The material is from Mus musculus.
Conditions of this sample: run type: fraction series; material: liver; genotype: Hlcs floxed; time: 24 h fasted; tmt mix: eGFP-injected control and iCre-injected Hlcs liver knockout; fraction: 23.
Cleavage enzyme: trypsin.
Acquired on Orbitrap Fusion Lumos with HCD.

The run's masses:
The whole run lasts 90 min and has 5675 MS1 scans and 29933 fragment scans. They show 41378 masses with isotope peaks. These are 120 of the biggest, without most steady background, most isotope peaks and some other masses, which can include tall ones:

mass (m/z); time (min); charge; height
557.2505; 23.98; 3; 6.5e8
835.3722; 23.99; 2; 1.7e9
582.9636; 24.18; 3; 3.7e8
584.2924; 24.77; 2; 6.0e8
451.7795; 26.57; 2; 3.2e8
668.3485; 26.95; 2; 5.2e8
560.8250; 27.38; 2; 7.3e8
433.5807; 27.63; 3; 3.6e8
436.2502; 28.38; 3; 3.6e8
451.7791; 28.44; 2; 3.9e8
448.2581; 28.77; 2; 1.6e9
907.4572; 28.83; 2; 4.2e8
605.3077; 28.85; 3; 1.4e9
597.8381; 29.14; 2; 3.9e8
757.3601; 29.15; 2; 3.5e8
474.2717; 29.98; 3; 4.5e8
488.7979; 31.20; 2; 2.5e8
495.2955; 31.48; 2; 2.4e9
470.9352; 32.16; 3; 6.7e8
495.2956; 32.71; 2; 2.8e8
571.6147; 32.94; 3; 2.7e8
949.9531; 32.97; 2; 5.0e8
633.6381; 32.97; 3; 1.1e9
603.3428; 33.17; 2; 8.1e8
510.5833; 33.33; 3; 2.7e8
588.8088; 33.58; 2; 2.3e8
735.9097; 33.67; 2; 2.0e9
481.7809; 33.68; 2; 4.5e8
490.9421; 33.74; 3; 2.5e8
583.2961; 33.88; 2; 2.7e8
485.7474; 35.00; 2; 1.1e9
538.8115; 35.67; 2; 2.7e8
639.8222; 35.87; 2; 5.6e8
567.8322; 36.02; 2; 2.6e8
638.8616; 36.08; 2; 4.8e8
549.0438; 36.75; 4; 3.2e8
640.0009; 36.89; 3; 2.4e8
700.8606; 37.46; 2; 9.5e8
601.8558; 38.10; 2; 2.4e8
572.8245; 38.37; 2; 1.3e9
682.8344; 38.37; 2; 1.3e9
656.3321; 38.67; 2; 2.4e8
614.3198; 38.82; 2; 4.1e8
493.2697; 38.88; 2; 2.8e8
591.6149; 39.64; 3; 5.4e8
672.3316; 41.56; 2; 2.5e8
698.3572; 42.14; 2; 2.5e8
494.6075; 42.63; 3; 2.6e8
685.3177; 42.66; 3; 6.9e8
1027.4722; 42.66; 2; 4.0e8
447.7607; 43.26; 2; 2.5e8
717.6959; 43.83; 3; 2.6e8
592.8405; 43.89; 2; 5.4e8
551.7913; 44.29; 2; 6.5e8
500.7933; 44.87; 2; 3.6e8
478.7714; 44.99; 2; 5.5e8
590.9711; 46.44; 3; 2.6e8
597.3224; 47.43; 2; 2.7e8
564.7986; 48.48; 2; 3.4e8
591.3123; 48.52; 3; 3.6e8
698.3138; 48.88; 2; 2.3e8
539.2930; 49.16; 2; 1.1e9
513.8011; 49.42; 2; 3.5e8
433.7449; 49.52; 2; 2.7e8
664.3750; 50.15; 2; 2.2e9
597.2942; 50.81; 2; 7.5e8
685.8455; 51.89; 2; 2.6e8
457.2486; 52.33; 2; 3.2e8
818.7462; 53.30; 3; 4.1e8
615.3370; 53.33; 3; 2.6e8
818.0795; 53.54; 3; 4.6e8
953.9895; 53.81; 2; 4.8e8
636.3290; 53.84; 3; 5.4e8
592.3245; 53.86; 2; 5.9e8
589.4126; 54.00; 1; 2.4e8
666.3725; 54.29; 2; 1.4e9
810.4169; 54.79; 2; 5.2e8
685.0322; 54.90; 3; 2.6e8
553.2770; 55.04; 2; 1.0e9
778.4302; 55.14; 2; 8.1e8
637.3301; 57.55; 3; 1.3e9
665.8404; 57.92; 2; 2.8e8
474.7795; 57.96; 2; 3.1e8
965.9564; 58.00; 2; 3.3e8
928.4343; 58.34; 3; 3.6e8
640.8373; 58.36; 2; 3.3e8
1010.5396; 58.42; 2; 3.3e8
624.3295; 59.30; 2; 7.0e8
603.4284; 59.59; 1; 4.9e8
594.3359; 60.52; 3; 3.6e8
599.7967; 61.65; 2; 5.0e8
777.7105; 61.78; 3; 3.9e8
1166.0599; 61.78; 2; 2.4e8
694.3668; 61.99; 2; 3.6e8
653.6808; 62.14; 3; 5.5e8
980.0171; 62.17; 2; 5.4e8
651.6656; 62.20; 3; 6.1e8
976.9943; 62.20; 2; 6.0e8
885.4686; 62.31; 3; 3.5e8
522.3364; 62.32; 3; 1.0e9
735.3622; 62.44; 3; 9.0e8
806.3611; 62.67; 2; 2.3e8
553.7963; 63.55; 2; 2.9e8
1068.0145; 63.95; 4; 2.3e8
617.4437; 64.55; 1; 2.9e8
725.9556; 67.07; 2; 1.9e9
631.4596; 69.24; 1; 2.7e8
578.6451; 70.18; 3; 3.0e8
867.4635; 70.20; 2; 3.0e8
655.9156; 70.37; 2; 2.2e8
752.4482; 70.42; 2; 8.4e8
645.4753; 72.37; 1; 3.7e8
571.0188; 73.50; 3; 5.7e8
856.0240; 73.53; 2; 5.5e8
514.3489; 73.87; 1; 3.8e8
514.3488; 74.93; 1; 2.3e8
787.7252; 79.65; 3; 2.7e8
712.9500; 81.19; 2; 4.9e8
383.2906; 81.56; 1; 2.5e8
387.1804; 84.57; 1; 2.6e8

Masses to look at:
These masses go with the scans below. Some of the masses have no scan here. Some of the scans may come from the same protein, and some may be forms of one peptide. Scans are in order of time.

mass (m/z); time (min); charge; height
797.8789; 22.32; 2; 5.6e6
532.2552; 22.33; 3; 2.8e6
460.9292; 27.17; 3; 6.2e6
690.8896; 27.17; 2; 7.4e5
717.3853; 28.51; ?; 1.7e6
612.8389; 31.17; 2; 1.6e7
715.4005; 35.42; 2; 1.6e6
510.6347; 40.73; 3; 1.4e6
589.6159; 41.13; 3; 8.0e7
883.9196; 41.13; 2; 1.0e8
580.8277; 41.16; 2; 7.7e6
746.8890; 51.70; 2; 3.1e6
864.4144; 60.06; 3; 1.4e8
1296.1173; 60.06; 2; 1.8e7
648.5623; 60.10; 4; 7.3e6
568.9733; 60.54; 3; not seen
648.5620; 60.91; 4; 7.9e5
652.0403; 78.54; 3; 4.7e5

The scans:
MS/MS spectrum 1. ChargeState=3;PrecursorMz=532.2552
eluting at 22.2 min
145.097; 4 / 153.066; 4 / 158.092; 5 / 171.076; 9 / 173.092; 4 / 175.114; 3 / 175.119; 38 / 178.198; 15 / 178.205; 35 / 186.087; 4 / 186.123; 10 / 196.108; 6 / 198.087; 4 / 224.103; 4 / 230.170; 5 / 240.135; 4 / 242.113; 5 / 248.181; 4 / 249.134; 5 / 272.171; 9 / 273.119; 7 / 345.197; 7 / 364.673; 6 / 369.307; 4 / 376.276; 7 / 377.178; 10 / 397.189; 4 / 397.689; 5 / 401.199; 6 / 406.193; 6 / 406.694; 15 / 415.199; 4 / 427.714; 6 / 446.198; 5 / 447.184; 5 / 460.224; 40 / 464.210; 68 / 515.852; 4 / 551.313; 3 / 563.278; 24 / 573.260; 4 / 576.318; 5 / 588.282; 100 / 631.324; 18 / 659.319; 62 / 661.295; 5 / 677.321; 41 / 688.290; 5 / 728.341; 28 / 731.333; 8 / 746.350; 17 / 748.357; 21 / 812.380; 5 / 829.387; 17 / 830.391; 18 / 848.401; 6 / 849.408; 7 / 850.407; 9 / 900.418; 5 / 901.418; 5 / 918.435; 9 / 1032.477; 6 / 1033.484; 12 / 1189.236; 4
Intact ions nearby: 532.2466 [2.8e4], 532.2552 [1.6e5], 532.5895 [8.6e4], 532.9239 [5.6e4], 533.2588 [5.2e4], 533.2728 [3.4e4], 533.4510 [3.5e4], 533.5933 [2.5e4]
Proposed peptide: (+229.16)-DDAGASTANVSSDR - confident
From: Coiled-coil domain-containing protein 43 (Ccdc43, Q9CR29)
Fragment assignments:
588.282 b4+
464.210 y4+
659.319 b5+
677.321 y6+
460.224 b2+
175.119 y1+
728.341 b6-H2O+
563.278 y5+
748.357 y7+
631.324 a5+
830.391 b7-H2O+ iso1
746.350 b6+
829.387 b7-H2O+
377.178 y3+
918.435 b8+
731.333 y7-NH3+
273.119 y2-NH3+
345.197 b1+
849.408 y8+
1032.477 b9+
447.184 y4-NH3+
158.092 y1-NH3+
446.198 y4-H2O+
901.418 b8-H2O+ iso1
230.170 intact tag
900.418 b8-H2O+
173.092 internal TA
186.087 internal AN
145.097 internal TA-CO

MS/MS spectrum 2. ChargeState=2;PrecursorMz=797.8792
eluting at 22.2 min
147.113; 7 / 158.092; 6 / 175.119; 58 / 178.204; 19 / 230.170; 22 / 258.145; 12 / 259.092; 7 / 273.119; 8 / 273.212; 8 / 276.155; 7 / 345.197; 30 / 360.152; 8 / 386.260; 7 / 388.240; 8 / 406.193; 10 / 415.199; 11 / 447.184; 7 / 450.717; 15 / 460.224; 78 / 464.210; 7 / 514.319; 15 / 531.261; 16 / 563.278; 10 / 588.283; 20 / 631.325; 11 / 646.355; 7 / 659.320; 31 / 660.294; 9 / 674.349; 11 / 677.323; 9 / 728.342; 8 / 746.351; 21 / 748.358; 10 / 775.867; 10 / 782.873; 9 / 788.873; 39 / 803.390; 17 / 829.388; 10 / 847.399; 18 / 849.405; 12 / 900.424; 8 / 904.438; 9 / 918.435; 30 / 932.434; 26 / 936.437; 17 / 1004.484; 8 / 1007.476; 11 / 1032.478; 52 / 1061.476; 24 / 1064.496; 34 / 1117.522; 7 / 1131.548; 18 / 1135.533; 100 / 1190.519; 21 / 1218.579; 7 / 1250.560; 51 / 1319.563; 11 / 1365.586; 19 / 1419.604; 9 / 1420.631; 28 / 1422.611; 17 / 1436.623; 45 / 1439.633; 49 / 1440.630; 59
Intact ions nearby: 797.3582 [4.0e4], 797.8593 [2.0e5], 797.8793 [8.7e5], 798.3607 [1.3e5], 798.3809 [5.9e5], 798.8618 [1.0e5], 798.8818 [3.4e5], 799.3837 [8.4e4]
Same neutral mass as scan 1, in a different charge state and at about the same time. Shared peaks include scan 1's b8+, b9+, y1+, y4+, y5+, y6+, y7+ and y8+.
Proposed peptide: (+229.16)-DDAGASTANVSSDR - confident
From: Coiled-coil domain-containing protein 43 (Ccdc43, Q9CR29)
Fragment assignments:
1135.533 y12+
460.224 b2+
175.119 y1+
1032.478 b9+
1250.560 y13+
788.873 prec-H2O++
1064.496 y11+
659.320 b5+
345.197 b1+
918.435 b8+
1420.631 b13+
230.170 intact tag
746.351 b6+
588.283 b4+
847.399 b7+
1131.548 b10+
936.437 y9+
531.261 b3+
849.405 y8+
631.325 a5+
1007.476 y10+
748.358 y7+
829.388 b7-H2O+
563.278 y5+
660.294 y6-NH3+
677.323 y6+
900.424 b8-H2O+
1004.484 a9+
728.342 b6-H2O+
360.152 y3-NH3+
273.119 y2-NH3+
447.184 y4-NH3+
1218.579 b11+
1117.522 y12-H2O+
464.210 y4+
158.092 y1-NH3+

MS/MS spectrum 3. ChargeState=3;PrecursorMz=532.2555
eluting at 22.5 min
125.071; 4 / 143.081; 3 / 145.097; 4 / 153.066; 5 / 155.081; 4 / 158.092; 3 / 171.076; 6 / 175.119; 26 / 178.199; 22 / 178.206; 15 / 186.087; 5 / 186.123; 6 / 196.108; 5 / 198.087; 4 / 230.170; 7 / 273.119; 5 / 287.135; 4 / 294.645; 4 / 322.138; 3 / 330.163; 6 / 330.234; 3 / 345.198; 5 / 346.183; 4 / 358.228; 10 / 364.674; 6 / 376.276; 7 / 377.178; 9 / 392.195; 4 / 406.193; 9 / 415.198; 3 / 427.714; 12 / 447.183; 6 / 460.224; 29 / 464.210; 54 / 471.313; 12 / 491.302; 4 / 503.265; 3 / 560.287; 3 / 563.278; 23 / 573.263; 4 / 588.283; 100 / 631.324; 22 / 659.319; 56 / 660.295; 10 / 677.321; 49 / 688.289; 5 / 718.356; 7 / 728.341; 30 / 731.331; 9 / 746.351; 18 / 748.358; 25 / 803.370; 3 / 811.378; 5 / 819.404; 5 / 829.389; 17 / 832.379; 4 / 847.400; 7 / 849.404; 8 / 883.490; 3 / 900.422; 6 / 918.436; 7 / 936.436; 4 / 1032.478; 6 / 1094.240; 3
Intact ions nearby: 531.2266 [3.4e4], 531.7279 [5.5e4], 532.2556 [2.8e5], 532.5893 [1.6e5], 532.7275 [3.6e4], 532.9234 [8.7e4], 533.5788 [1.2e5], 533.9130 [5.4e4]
Same neutral mass as scan 2, at another charge and at about the same time. Shared peaks include that scan's b9+, y1+, y4+, y5+, y6+, y7+, y8+ and y9+.
Proposed peptide: (+229.16)-DDAGASTANVSSDR - confident
From: Coiled-coil domain-containing protein 43 (Ccdc43, Q9CR29)
Fragment assignments:
588.283 b4+
659.319 b5+
464.210 y4+
677.321 y6+
728.341 b6-H2O+
460.224 b2+
175.119 y1+
748.358 y7+
563.278 y5+
631.324 a5+
746.351 b6+
829.389 b7-H2O+
660.295 y6-NH3+
377.178 y3+
731.331 y7-NH3+
849.404 y8+
230.170 intact tag
718.356 a6+
847.400 b7+
918.436 b8+
900.422 b8-H2O+
1032.478 b9+
447.183 y4-NH3+
273.119 y2-NH3+
819.404 a7+
345.198 b1+
186.087 internal AN
287.135 internal TAN
936.436 y9+
832.379 y8-NH3+
503.265 a3+
560.287 a4+
158.092 y1-NH3+

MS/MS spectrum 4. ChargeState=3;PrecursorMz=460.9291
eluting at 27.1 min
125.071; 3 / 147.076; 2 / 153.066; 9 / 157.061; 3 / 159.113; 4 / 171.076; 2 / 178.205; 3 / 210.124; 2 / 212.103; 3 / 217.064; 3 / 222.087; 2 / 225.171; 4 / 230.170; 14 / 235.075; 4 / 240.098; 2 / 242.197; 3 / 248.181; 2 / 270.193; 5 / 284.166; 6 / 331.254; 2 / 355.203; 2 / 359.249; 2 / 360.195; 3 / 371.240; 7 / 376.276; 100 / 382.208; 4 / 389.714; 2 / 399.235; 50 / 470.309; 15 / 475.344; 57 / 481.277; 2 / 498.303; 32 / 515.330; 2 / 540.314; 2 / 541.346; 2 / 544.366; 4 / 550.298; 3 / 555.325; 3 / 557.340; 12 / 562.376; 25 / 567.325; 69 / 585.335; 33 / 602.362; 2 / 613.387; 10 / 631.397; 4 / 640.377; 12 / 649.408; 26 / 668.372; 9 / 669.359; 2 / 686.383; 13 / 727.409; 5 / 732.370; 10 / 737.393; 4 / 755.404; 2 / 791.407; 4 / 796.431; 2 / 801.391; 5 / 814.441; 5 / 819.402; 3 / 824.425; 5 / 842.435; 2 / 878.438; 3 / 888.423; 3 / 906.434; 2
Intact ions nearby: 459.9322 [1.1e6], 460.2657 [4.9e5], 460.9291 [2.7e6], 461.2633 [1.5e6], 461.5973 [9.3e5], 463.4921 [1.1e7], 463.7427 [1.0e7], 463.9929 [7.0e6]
Proposed peptide: RIEVSM(+15.99)SSVK(+229.16) - confident
From: Galectin-3-binding protein (Lgals3bp, Q07797)
Fragment assignments:
376.276 y1+
567.325 b5-H2O+
475.344 y2+
399.235 b3+
585.335 b5+
498.303 b4+
649.408 y4+
562.376 y3+
470.309 a4+
230.170 intact tag
557.340 a5+
732.370 b6+
668.372 b6-CH4SO+
371.240 a3+
284.166 b5-H2O++
801.391 b7-H2O+
270.193 b2+
382.208 b3-NH3+
544.366 y3-H2O+
235.075 internal SM(+15.99)
631.397 y4-H2O+
791.407 a7+
888.423 b8-H2O+
217.064 internal SM(+15.99)-H2O
878.438 a8+
819.402 b7+
242.197 a2+
842.435 b8-CH4SO+
906.434 b8+
481.277 b4-NH3+
359.249 y1-NH3+
755.404 b7-CH4SO+

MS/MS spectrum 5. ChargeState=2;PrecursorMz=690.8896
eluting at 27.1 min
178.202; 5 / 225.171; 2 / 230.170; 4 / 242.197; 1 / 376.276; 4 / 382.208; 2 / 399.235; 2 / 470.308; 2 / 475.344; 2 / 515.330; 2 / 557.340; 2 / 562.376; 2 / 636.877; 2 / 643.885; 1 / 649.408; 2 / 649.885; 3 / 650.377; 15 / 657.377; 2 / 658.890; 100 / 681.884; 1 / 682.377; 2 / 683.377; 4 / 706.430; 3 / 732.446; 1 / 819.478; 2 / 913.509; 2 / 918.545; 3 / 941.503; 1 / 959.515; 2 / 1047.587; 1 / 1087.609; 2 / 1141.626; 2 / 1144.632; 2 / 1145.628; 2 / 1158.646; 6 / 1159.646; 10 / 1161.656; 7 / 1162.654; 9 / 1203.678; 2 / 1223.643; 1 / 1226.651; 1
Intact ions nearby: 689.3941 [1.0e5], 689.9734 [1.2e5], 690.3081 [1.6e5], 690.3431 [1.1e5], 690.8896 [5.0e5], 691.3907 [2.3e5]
Same neutral mass as scan 4, in a different charge state and at about the same time. Recurring here: that scan's b3+, y1+, y2+, y3+ and y4+.
Proposed peptide: RIEVSM(+15.99)SSVK(+229.16) - probable
From: Galectin-3-binding protein (Lgals3bp, Q07797)
Fragment assignments:
658.890 prec-CH4SO++
230.170 intact tag
376.276 y1+
918.545 y7-CH4SO+
649.408 y4+
562.376 y3+
475.344 y2+
682.377 prec-NH3++
382.208 b3-NH3+
819.478 y6-CH4SO+
399.235 b3+
681.884 prec-H2O++
1047.587 y8-CH4SO+
242.197 a2+
732.446 y5-CH4SO+
941.503 b9-CH4SO+

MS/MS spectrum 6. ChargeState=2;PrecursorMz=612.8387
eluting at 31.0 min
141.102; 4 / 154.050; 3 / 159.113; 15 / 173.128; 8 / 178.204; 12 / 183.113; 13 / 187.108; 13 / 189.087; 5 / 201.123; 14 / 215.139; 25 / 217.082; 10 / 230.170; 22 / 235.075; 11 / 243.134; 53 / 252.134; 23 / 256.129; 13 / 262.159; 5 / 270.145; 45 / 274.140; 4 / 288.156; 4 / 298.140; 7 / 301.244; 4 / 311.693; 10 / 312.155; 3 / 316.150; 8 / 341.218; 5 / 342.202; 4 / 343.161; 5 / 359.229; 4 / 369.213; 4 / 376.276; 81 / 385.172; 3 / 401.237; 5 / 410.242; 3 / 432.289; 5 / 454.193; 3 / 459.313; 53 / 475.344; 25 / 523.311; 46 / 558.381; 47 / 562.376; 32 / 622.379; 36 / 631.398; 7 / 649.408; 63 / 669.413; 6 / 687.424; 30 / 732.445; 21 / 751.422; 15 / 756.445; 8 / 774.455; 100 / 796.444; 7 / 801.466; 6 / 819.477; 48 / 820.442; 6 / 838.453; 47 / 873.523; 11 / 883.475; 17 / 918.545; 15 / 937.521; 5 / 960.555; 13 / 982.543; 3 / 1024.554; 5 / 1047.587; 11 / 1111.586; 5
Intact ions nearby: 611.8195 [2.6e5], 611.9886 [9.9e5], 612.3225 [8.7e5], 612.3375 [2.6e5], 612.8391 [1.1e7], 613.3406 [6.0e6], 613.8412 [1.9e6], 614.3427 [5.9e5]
Against scan 5, this peptide measures about 156.10 Da lighter. Shared peaks include scan 5's y1+, y2+, y3+ and y4+. Shifted by that mass: that scan's b3+ to 243.134 (b2+ here).
Proposed peptide: IEVSM(+15.99)SSVK(+229.16) - confident
From: Galectin-3-binding protein (Lgals3bp, Q07797)
Fragment assignments:
376.276 y1+
649.408 y4+
243.134 b2+
819.477 y6-CH4SO+
562.376 y3+
215.139 a2+
475.344 y2+
230.170 intact tag
732.445 y5-CH4SO+
883.475 y6+
918.545 y7-CH4SO+
256.129 internal SSV-H2O
1047.587 y8-CH4SO+
316.150 internal EVS
631.398 y4-H2O+
298.140 internal EVS-H2O
796.444 y5+
1111.586 y8+
274.140 internal SSV
342.202 b3+
982.543 y7+

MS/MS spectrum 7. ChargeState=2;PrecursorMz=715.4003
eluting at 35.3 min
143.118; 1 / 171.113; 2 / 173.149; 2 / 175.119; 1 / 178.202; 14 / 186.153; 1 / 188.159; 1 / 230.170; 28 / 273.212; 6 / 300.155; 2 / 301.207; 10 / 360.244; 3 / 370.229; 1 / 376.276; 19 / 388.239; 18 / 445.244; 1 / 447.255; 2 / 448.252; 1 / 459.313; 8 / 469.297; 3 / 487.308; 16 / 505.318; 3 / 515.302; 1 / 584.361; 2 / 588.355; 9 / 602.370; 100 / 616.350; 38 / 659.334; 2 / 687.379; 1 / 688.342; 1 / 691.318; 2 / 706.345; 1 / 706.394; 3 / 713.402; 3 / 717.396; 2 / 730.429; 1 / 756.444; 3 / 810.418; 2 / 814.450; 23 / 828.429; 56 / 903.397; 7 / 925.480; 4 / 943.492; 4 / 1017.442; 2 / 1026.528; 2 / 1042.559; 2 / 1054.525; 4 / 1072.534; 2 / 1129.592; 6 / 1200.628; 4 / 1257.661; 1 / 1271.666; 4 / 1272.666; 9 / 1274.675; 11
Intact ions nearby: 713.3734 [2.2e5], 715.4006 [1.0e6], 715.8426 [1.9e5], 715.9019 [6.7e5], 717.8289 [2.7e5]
Proposed peptide: (+229.16)-ASVEPDPEK(+229.16) - confident
From: NADH dehydrogenase [ubiquinone] 1 beta subcomplex subunit 7 (Ndufb7, Q9CR61)
Fragment assignments:
602.370 y3+
828.429 b6+
616.350 b4+
230.170 intact tag
814.450 y5+
376.276 y1+
388.239 b2+
487.308 b3+
301.207 b1+
588.355 a4+
459.313 a3+
1129.592 y8+
273.212 a1+
943.492 y6+
925.480 b7+
1054.525 b8+
360.244 a2+
706.394 prec-H2O++
505.318 y2+
713.402 b5+
469.297 b3-H2O+
810.418 b6-H2O+
717.396 y4+
1026.528 a8+
584.361 y3-H2O+
1042.559 y7+
370.229 b2-H2O+

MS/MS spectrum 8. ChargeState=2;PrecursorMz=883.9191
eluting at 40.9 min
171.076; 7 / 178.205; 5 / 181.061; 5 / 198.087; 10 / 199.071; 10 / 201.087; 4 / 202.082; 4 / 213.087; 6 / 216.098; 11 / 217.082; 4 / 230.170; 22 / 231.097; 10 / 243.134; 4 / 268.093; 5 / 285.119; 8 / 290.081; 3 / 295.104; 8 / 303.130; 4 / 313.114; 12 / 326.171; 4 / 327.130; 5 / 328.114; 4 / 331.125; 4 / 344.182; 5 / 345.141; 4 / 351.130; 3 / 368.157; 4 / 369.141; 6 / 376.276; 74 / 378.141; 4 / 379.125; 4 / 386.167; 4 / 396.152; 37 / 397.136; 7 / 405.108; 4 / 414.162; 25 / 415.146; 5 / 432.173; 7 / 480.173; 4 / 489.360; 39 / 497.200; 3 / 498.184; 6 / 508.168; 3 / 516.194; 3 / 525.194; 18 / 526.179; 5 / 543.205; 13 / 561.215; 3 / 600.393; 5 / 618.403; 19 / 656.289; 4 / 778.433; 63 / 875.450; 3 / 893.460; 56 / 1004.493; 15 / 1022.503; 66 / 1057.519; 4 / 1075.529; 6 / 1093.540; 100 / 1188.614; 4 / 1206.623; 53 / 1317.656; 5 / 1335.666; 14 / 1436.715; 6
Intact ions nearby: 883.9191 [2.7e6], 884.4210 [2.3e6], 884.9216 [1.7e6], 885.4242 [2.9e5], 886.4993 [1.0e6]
Proposed peptide: ESNTELAEDC(+57.02)EIK(+229.16) - confident
From: Kininogen-1 (Kng1, O08677)
Fragment assignments:
1093.540 y7+
376.276 y1+
1022.503 y6+
778.433 y4+
893.460 y5+
1206.623 y8+
489.360 y2+
414.162 b4-H2O+
230.170 intact tag
618.403 y3+
1004.493 y6-H2O+
1335.666 y9+
543.205 b5-H2O+
313.114 b3-H2O+
216.098 internal NT
199.071 b2-H2O+
231.097 internal TE
198.087 internal NT-H2O
432.173 b4+
1075.529 y7-H2O+
213.087 internal TE-H2O
1436.715 y10+
1317.656 y9-H2O+
415.146 b4-NH3+
327.130 internal NTE-H2O
344.182 internal TEL
600.393 y3-H2O+
303.130 a3+
405.108 internal EDC(+57.02)
217.082 b2+
345.141 internal NTE
243.134 internal EL
656.289 b6-H2O+
1188.614 y8-H2O+
202.082 internal SN
331.125 b3+
326.171 internal TEL-H2O
201.087 internal AE
875.450 y5-H2O+
561.215 b5+
290.081 internal C(+57.02)E

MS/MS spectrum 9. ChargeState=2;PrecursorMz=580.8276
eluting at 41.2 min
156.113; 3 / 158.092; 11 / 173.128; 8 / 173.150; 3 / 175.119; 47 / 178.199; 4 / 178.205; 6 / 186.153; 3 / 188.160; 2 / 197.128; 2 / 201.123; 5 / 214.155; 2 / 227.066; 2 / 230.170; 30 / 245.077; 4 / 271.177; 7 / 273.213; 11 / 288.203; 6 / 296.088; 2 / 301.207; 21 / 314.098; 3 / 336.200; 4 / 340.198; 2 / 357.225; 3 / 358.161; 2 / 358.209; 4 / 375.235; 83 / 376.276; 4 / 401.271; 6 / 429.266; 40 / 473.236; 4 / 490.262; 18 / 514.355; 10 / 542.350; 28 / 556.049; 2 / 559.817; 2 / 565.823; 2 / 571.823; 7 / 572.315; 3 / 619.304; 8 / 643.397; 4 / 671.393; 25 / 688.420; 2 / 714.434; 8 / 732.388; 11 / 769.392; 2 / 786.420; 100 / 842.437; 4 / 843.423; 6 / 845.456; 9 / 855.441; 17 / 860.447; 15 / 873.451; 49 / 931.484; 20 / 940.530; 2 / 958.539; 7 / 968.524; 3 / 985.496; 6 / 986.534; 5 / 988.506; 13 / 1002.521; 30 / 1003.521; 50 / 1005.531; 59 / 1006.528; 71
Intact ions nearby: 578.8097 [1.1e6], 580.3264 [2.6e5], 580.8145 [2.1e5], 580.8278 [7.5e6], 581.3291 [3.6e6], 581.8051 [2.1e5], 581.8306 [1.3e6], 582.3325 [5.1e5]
Proposed peptide: (+229.16)-AQIEDSLR - confident
From: Coiled-coil domain-containing protein 124 (Ccdc124, Q9D8X2)
Fragment assignments:
786.420 b5+
375.235 y3+
873.451 b6+
175.119 y1+
429.266 b2+
230.170 intact tag
542.350 b3+
671.393 b4+
301.207 b1+
490.262 y4+
855.441 b6-H2O+
860.447 y7+
273.213 a1+
158.092 y1-NH3+
732.388 y6+
514.355 a3+
845.456 a6+
173.128 internal SL-CO
619.304 y5+
958.539 a7+
271.177 y2-NH3+
571.823 prec-H2O++
843.423 y7-NH3+
288.203 y2+
401.271 a2+
986.534 b7+
201.123 internal SL
473.236 y4-NH3+
842.437 y7-H2O+
358.209 y3-NH3+
643.397 a4+
245.077 internal ED
357.225 y3-H2O+
572.315 prec-NH3++
968.524 b7-H2O+
769.392 b5-NH3+
227.066 internal ED-H2O
358.161 internal IED

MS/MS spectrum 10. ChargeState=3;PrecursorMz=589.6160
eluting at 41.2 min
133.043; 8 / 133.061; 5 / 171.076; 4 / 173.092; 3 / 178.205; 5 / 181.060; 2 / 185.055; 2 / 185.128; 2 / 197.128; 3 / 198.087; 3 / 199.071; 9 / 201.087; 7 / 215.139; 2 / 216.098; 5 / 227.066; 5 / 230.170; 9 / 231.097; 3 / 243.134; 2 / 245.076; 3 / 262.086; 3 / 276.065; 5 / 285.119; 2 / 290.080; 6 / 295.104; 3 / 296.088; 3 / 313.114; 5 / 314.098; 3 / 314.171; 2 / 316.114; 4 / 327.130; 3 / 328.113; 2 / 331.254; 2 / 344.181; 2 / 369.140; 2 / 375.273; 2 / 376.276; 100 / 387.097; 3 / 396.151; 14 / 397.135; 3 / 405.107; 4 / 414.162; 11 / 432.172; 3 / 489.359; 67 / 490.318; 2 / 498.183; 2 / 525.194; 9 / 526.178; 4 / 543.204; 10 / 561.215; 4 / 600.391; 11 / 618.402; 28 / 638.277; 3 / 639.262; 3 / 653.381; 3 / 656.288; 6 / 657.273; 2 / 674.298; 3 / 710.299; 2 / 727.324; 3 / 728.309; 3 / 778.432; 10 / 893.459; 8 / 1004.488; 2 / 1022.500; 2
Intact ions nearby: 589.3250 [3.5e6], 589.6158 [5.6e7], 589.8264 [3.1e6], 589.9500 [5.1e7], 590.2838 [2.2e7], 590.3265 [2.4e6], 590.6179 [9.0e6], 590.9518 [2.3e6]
Same neutral mass as scan 8, at another charge and at about the same time. Shared peaks include that scan's b4+, b5+, y1+, y2+, y3+, y4+, y5+ and y6+.
Proposed peptide: ESNTELAEDC(+57.02)EIK(+229.16) - confident
From: Kininogen-1 (Kng1, O08677)
Fragment assignments:
376.276 y1+
489.359 y2+
618.402 y3+
414.162 b4-H2O+
600.391 y3-H2O+
778.432 y4+
543.204 b5-H2O+
199.071 b2-H2O+
230.170 intact tag
133.043 immonium C(cam)
893.459 y5+
201.087 internal AE
290.080 internal C(+57.02)E
656.288 b6-H2O+
276.065 internal DC(+57.02)
313.114 b3-H2O+
227.066 internal ED-H2O
216.098 internal NT
405.107 internal EDC(+57.02)
561.215 b5+
316.114 internal AED
231.097 internal TE
314.098 b3-NH3+
387.097 internal EDC(+57.02)-H2O
198.087 internal NT-H2O
245.076 internal ED
727.324 b7-H2O+
173.092 internal AE-CO
432.172 b4+
674.298 b6+
262.086 internal C(+57.02)E-CO
728.309 b7-NH3+
215.139 internal EL-CO
185.128 internal LA
1004.488 y6-H2O+
657.273 b6-NH3+
314.171 internal ELA
1022.500 y6+
243.134 internal EL
344.181 internal TEL

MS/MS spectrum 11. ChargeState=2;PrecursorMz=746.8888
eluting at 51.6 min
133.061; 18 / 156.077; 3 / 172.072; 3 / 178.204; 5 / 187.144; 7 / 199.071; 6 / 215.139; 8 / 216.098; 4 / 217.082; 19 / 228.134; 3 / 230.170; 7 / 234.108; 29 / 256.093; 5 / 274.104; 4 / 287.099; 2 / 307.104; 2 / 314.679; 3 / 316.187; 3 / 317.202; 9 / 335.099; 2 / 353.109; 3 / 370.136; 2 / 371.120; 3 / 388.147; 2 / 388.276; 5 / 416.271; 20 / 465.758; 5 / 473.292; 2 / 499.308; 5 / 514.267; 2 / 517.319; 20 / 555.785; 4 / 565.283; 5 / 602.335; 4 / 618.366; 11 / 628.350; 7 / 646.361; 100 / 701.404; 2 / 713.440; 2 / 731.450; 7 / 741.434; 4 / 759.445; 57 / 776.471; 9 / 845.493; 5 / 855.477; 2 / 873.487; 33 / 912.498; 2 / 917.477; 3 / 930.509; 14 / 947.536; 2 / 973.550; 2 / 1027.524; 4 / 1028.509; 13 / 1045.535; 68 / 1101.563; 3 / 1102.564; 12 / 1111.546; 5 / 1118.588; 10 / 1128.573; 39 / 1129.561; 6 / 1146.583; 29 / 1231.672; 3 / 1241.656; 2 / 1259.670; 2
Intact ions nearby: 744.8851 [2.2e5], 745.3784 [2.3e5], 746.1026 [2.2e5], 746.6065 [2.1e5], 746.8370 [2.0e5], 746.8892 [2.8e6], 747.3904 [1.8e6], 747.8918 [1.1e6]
Proposed peptide: (+229.16)-SVTELNGDTITN - confident
From: Fatty acid-binding protein, liver (Fabp1, P12710)
Fragment assignments:
646.361 b4+
1045.535 b8+
759.445 b5+
1128.573 b9-H2O+
873.487 b6+
234.108 y2+
1146.583 b9+
517.319 b3+
416.271 b2+
217.082 y2-NH3+
133.061 y1+
930.509 b7+
1028.509 b8-NH3+
618.366 a4+
1118.588 a9+
317.202 b1+
215.139 internal TI
731.450 a5+
628.350 b4-H2O+
230.170 intact tag
187.144 internal TI-CO
1129.561 b9-NH3+
499.308 b3-H2O+
256.093 internal GDT-H2O
845.493 a6+
388.276 a2+
741.434 b5-H2O+
216.098 y2-H2O+
274.104 internal GDT
1027.524 b8-H2O+
172.072 internal NG
228.134 internal LN
316.187 internal TIT
1231.672 a10+
912.498 b7-H2O+
1259.670 b10+
287.099 internal NGD
388.147 internal NGDT
855.477 b6-H2O+
1241.656 b10-H2O+

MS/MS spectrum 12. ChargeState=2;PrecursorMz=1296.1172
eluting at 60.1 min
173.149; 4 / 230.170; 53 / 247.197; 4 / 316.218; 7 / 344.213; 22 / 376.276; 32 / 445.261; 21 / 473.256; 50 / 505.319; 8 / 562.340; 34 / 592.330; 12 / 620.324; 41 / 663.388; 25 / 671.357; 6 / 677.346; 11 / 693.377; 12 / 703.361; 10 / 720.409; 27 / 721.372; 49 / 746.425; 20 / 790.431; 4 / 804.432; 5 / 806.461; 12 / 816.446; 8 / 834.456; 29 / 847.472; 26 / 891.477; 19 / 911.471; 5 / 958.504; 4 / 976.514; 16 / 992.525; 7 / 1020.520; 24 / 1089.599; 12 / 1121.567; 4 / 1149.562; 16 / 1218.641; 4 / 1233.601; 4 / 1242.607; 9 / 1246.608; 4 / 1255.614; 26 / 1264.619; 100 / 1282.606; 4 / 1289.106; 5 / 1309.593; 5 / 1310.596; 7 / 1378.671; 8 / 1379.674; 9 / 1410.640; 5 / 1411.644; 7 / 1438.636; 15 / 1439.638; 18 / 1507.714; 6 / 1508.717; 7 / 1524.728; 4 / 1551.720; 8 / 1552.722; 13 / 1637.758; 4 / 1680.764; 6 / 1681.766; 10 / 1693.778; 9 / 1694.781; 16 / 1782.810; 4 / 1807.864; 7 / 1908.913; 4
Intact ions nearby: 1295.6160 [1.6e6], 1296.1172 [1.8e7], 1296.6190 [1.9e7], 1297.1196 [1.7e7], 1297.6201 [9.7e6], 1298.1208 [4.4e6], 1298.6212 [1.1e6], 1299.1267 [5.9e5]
Proposed peptide: (+229.16)-NEFTLGEEC(+57.02)ELETM(+15.99)TGEK(+229.16) - confident
From: Fatty acid-binding protein, liver (Fabp1, P12710)
Fragment assignments:
1264.619 y9-H2O+
230.170 intact tag
473.256 b2+
721.372 b4+
620.324 b3+
562.340 y3+
376.276 y1+
834.456 b5+
847.472 y6-CH4SO+
663.388 y4+
1020.520 b7+
344.213 b1+
445.261 a2+
746.425 y5-CH4SO+
891.477 b6+
1439.638 b10+ iso1
976.514 y7-CH4SO+
1694.781 y13-CH4SO+ iso1
1149.562 b8+
1438.636 b10+
1552.722 b11+ iso1
592.330 a3+
806.461 a5+
693.377 a4+
1089.599 y8-CH4SO+
1681.766 b12+ iso1
703.361 b4-H2O+
1693.778 y13-CH4SO+
1379.674 y10-CH4SO+ iso1
1551.720 b11+
505.319 y2+
1378.671 y10-CH4SO+
816.446 b5-H2O+
1508.717 y11-CH4SO+ iso1
992.525 a7+
1310.596 b9+ iso1
316.218 a1+
1411.644 a10+ iso1
1680.764 b12+
1507.714 y11-CH4SO+
1309.593 b9+
1410.640 a10+
911.471 y6+
1218.641 y9-CH4SO+
1121.567 a8+

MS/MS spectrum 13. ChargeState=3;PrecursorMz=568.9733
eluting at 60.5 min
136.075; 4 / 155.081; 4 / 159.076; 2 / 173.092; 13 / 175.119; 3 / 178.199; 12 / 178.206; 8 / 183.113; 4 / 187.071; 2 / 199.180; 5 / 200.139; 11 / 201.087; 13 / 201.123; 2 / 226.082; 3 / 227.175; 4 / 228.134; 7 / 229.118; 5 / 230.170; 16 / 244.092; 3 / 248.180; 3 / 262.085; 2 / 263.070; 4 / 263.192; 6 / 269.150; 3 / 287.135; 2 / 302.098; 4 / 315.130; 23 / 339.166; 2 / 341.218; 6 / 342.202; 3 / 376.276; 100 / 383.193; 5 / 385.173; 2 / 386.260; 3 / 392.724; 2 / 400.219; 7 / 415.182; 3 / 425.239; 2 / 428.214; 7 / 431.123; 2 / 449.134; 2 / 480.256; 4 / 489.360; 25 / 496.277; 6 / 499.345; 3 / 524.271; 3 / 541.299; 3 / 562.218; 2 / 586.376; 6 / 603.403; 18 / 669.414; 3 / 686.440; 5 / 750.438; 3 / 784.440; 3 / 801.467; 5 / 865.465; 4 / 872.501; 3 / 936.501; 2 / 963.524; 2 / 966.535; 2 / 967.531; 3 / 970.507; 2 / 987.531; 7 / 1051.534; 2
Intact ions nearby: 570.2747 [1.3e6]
Proposed peptide: AENLLLDADM(+15.99)NIK(+229.16) - confident
From: MAP/microtubule affinity-regulating kinase 3 (Mark3, Q03141) (or a close relative)
Fragment assignments:
376.276 y1+
489.360 y2+
315.130 b3+
603.403 y3+
230.170 intact tag
173.092 a2+
201.087 b2+
200.139 internal NL-CO
428.214 b4+
228.134 internal NL
400.219 a4+
987.531 y7-CH4SO+
586.376 y3-NH3+
341.218 internal NLL
199.180 internal LL-CO
686.440 y4-CH4SO+
229.118 internal LD
801.467 y5-CH4SO+
302.098 internal DAD
263.070 internal DM(+15.99)
227.175 internal LL
865.465 y5+
872.501 y6-CH4SO+
244.092 internal EN
226.082 internal EN-H2O
541.299 b5+
524.271 b5-NH3+
750.438 y4+
415.182 internal LDAD
342.202 internal LLD
262.085 internal M(+15.99)N
159.076 internal DA-CO
936.501 y6+
187.071 internal DA
449.134 internal DADM(+15.99)
201.123 internal LD-CO
287.135 a3+
1051.534 y7+

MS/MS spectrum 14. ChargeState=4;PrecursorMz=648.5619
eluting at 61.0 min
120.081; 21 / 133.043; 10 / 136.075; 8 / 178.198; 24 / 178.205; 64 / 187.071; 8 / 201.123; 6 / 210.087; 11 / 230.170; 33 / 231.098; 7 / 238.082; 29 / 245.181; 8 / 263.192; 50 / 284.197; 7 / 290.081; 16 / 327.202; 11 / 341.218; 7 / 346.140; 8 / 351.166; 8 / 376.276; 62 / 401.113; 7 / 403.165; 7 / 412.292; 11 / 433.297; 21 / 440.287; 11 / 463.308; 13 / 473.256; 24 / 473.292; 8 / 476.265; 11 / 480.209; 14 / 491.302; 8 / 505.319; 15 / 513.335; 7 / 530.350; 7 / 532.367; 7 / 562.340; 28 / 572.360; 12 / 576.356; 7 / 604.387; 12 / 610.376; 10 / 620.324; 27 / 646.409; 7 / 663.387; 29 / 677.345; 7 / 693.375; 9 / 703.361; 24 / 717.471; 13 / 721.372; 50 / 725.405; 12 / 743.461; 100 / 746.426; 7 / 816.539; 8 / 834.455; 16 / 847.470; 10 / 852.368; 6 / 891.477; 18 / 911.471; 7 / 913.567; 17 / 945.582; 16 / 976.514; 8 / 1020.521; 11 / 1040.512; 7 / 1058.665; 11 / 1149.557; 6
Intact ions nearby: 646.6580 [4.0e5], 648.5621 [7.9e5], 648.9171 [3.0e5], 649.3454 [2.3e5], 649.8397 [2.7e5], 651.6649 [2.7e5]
The same neutral mass as scan 12, at another charge. Recurring here: that scan's b6+, b7+, b8+, y1+, y2+, y3+, y4+ and y6+.
Proposed peptide: (+229.16)-NEFTLGEEC(+57.02)ELETM(+15.99)TGEK(+229.16) - confident
From: Fatty acid-binding protein, liver (Fabp1, P12710)
Fragment assignments:
376.276 y1+
721.372 b4+
230.170 intact tag
663.387 y4+
562.340 y3+
620.324 b3+
703.361 b4-H2O+
473.256 b2+
120.081 immonium F
891.477 b6+
834.455 b5+
505.319 y2+
1020.521 b7+
133.043 immonium C(cam)
847.470 y6-CH4SO+
693.375 a4+
976.514 y7-CH4SO+
911.471 y6+
403.165 internal C(+57.02)EL
746.426 y5-CH4SO+
1040.512 y7+
1149.557 b8+

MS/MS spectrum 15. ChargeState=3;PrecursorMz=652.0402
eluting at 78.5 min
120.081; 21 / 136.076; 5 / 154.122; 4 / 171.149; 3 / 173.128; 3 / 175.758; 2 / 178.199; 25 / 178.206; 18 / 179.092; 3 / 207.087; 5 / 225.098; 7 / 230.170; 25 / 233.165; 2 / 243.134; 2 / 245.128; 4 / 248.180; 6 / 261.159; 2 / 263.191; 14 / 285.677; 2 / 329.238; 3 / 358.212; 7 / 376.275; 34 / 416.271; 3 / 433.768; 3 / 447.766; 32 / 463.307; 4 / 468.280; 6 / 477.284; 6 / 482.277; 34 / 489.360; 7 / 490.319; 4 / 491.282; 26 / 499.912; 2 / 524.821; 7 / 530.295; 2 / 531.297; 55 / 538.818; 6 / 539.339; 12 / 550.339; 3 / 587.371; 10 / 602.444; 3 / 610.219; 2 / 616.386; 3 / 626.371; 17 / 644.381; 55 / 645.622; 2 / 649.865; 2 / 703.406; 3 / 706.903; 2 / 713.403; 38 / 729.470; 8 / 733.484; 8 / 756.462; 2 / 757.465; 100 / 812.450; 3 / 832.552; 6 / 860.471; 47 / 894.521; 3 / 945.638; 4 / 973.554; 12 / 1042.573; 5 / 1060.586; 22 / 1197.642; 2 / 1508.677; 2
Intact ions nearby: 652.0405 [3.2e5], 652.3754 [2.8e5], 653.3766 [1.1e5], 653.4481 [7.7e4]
Proposed peptide: (+229.16)-VSDILHSIFSSYK(+229.16) - confident
From: Importin-5 (Ipo5, Q8BKC5)
Fragment assignments:
757.465 b5+
531.297 b3+
644.381 b4+
860.471 y5+
713.403 y4+
482.277 b7-H2O++
376.275 y1+
447.766 b6++
491.282 b7++
230.170 intact tag
1060.586 y7+
120.081 immonium F
626.371 y3+
539.339 y2+
973.554 y6+
729.470 a5+
225.098 internal HS
538.818 b8-H2O++
136.076 immonium Y
207.087 internal HS-H2O
1042.573 y7-H2O+
616.386 a4+
416.271 b2+
894.521 b6+
703.406 y10-H2O++
329.238 b1+
233.165 internal IF-CO
261.159 internal IF
1197.642 y8+

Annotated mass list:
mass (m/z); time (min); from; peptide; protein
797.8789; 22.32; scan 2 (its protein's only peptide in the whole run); (+229.16)-DDAGASTANVSSDR; Ccdc43 (rests on one peptide)
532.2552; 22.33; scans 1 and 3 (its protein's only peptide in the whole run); (+229.16)-DDAGASTANVSSDR; Ccdc43 (rests on one peptide)
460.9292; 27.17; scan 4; RIEVSM(+15.99)SSVK(+229.16); Lgals3bp
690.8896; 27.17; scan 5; RIEVSM(+15.99)SSVK(+229.16); Lgals3bp
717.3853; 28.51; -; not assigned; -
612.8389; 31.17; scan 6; IEVSM(+15.99)SSVK(+229.16); Lgals3bp
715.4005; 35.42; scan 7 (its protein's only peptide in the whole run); (+229.16)-ASVEPDPEK(+229.16); Ndufb7 (rests on one peptide)
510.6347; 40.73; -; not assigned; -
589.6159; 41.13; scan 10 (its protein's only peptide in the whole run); ESNTELAEDC(+57.02)EIK(+229.16); Kng1 (rests on one peptide)
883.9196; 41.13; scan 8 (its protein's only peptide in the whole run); ESNTELAEDC(+57.02)EIK(+229.16); Kng1 (rests on one peptide)
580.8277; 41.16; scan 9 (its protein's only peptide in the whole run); (+229.16)-AQIEDSLR; Ccdc124 (rests on one peptide)
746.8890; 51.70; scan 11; (+229.16)-SVTELNGDTITN; Fabp1
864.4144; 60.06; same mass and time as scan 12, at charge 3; (+229.16)-NEFTLGEEC(+57.02)ELETM(+15.99)TGEK(+229.16); Fabp1
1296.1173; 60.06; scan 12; (+229.16)-NEFTLGEEC(+57.02)ELETM(+15.99)TGEK(+229.16); Fabp1
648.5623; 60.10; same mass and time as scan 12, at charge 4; (+229.16)-NEFTLGEEC(+57.02)ELETM(+15.99)TGEK(+229.16); Fabp1
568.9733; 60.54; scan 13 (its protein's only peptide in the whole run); AENLLLDADM(+15.99)NIK(+229.16); Mark3 (or a close relative) (rests on one peptide)
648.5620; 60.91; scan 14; (+229.16)-NEFTLGEEC(+57.02)ELETM(+15.99)TGEK(+229.16); Fabp1
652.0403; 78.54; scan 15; (+229.16)-VSDILHSIFSSYK(+229.16); Ipo5

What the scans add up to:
- Scans 4, 5 and 6: 2 peptides of Galectin-3-binding protein (Lgals3bp, Q07797). These scans cover residues 216-225 of its 577 residues.
- Scans 11, 12 and 14: 2 peptides of Fatty acid-binding protein, liver (Fabp1, P12710). These scans cover residues 61-78 and 100-111 of its 127 residues.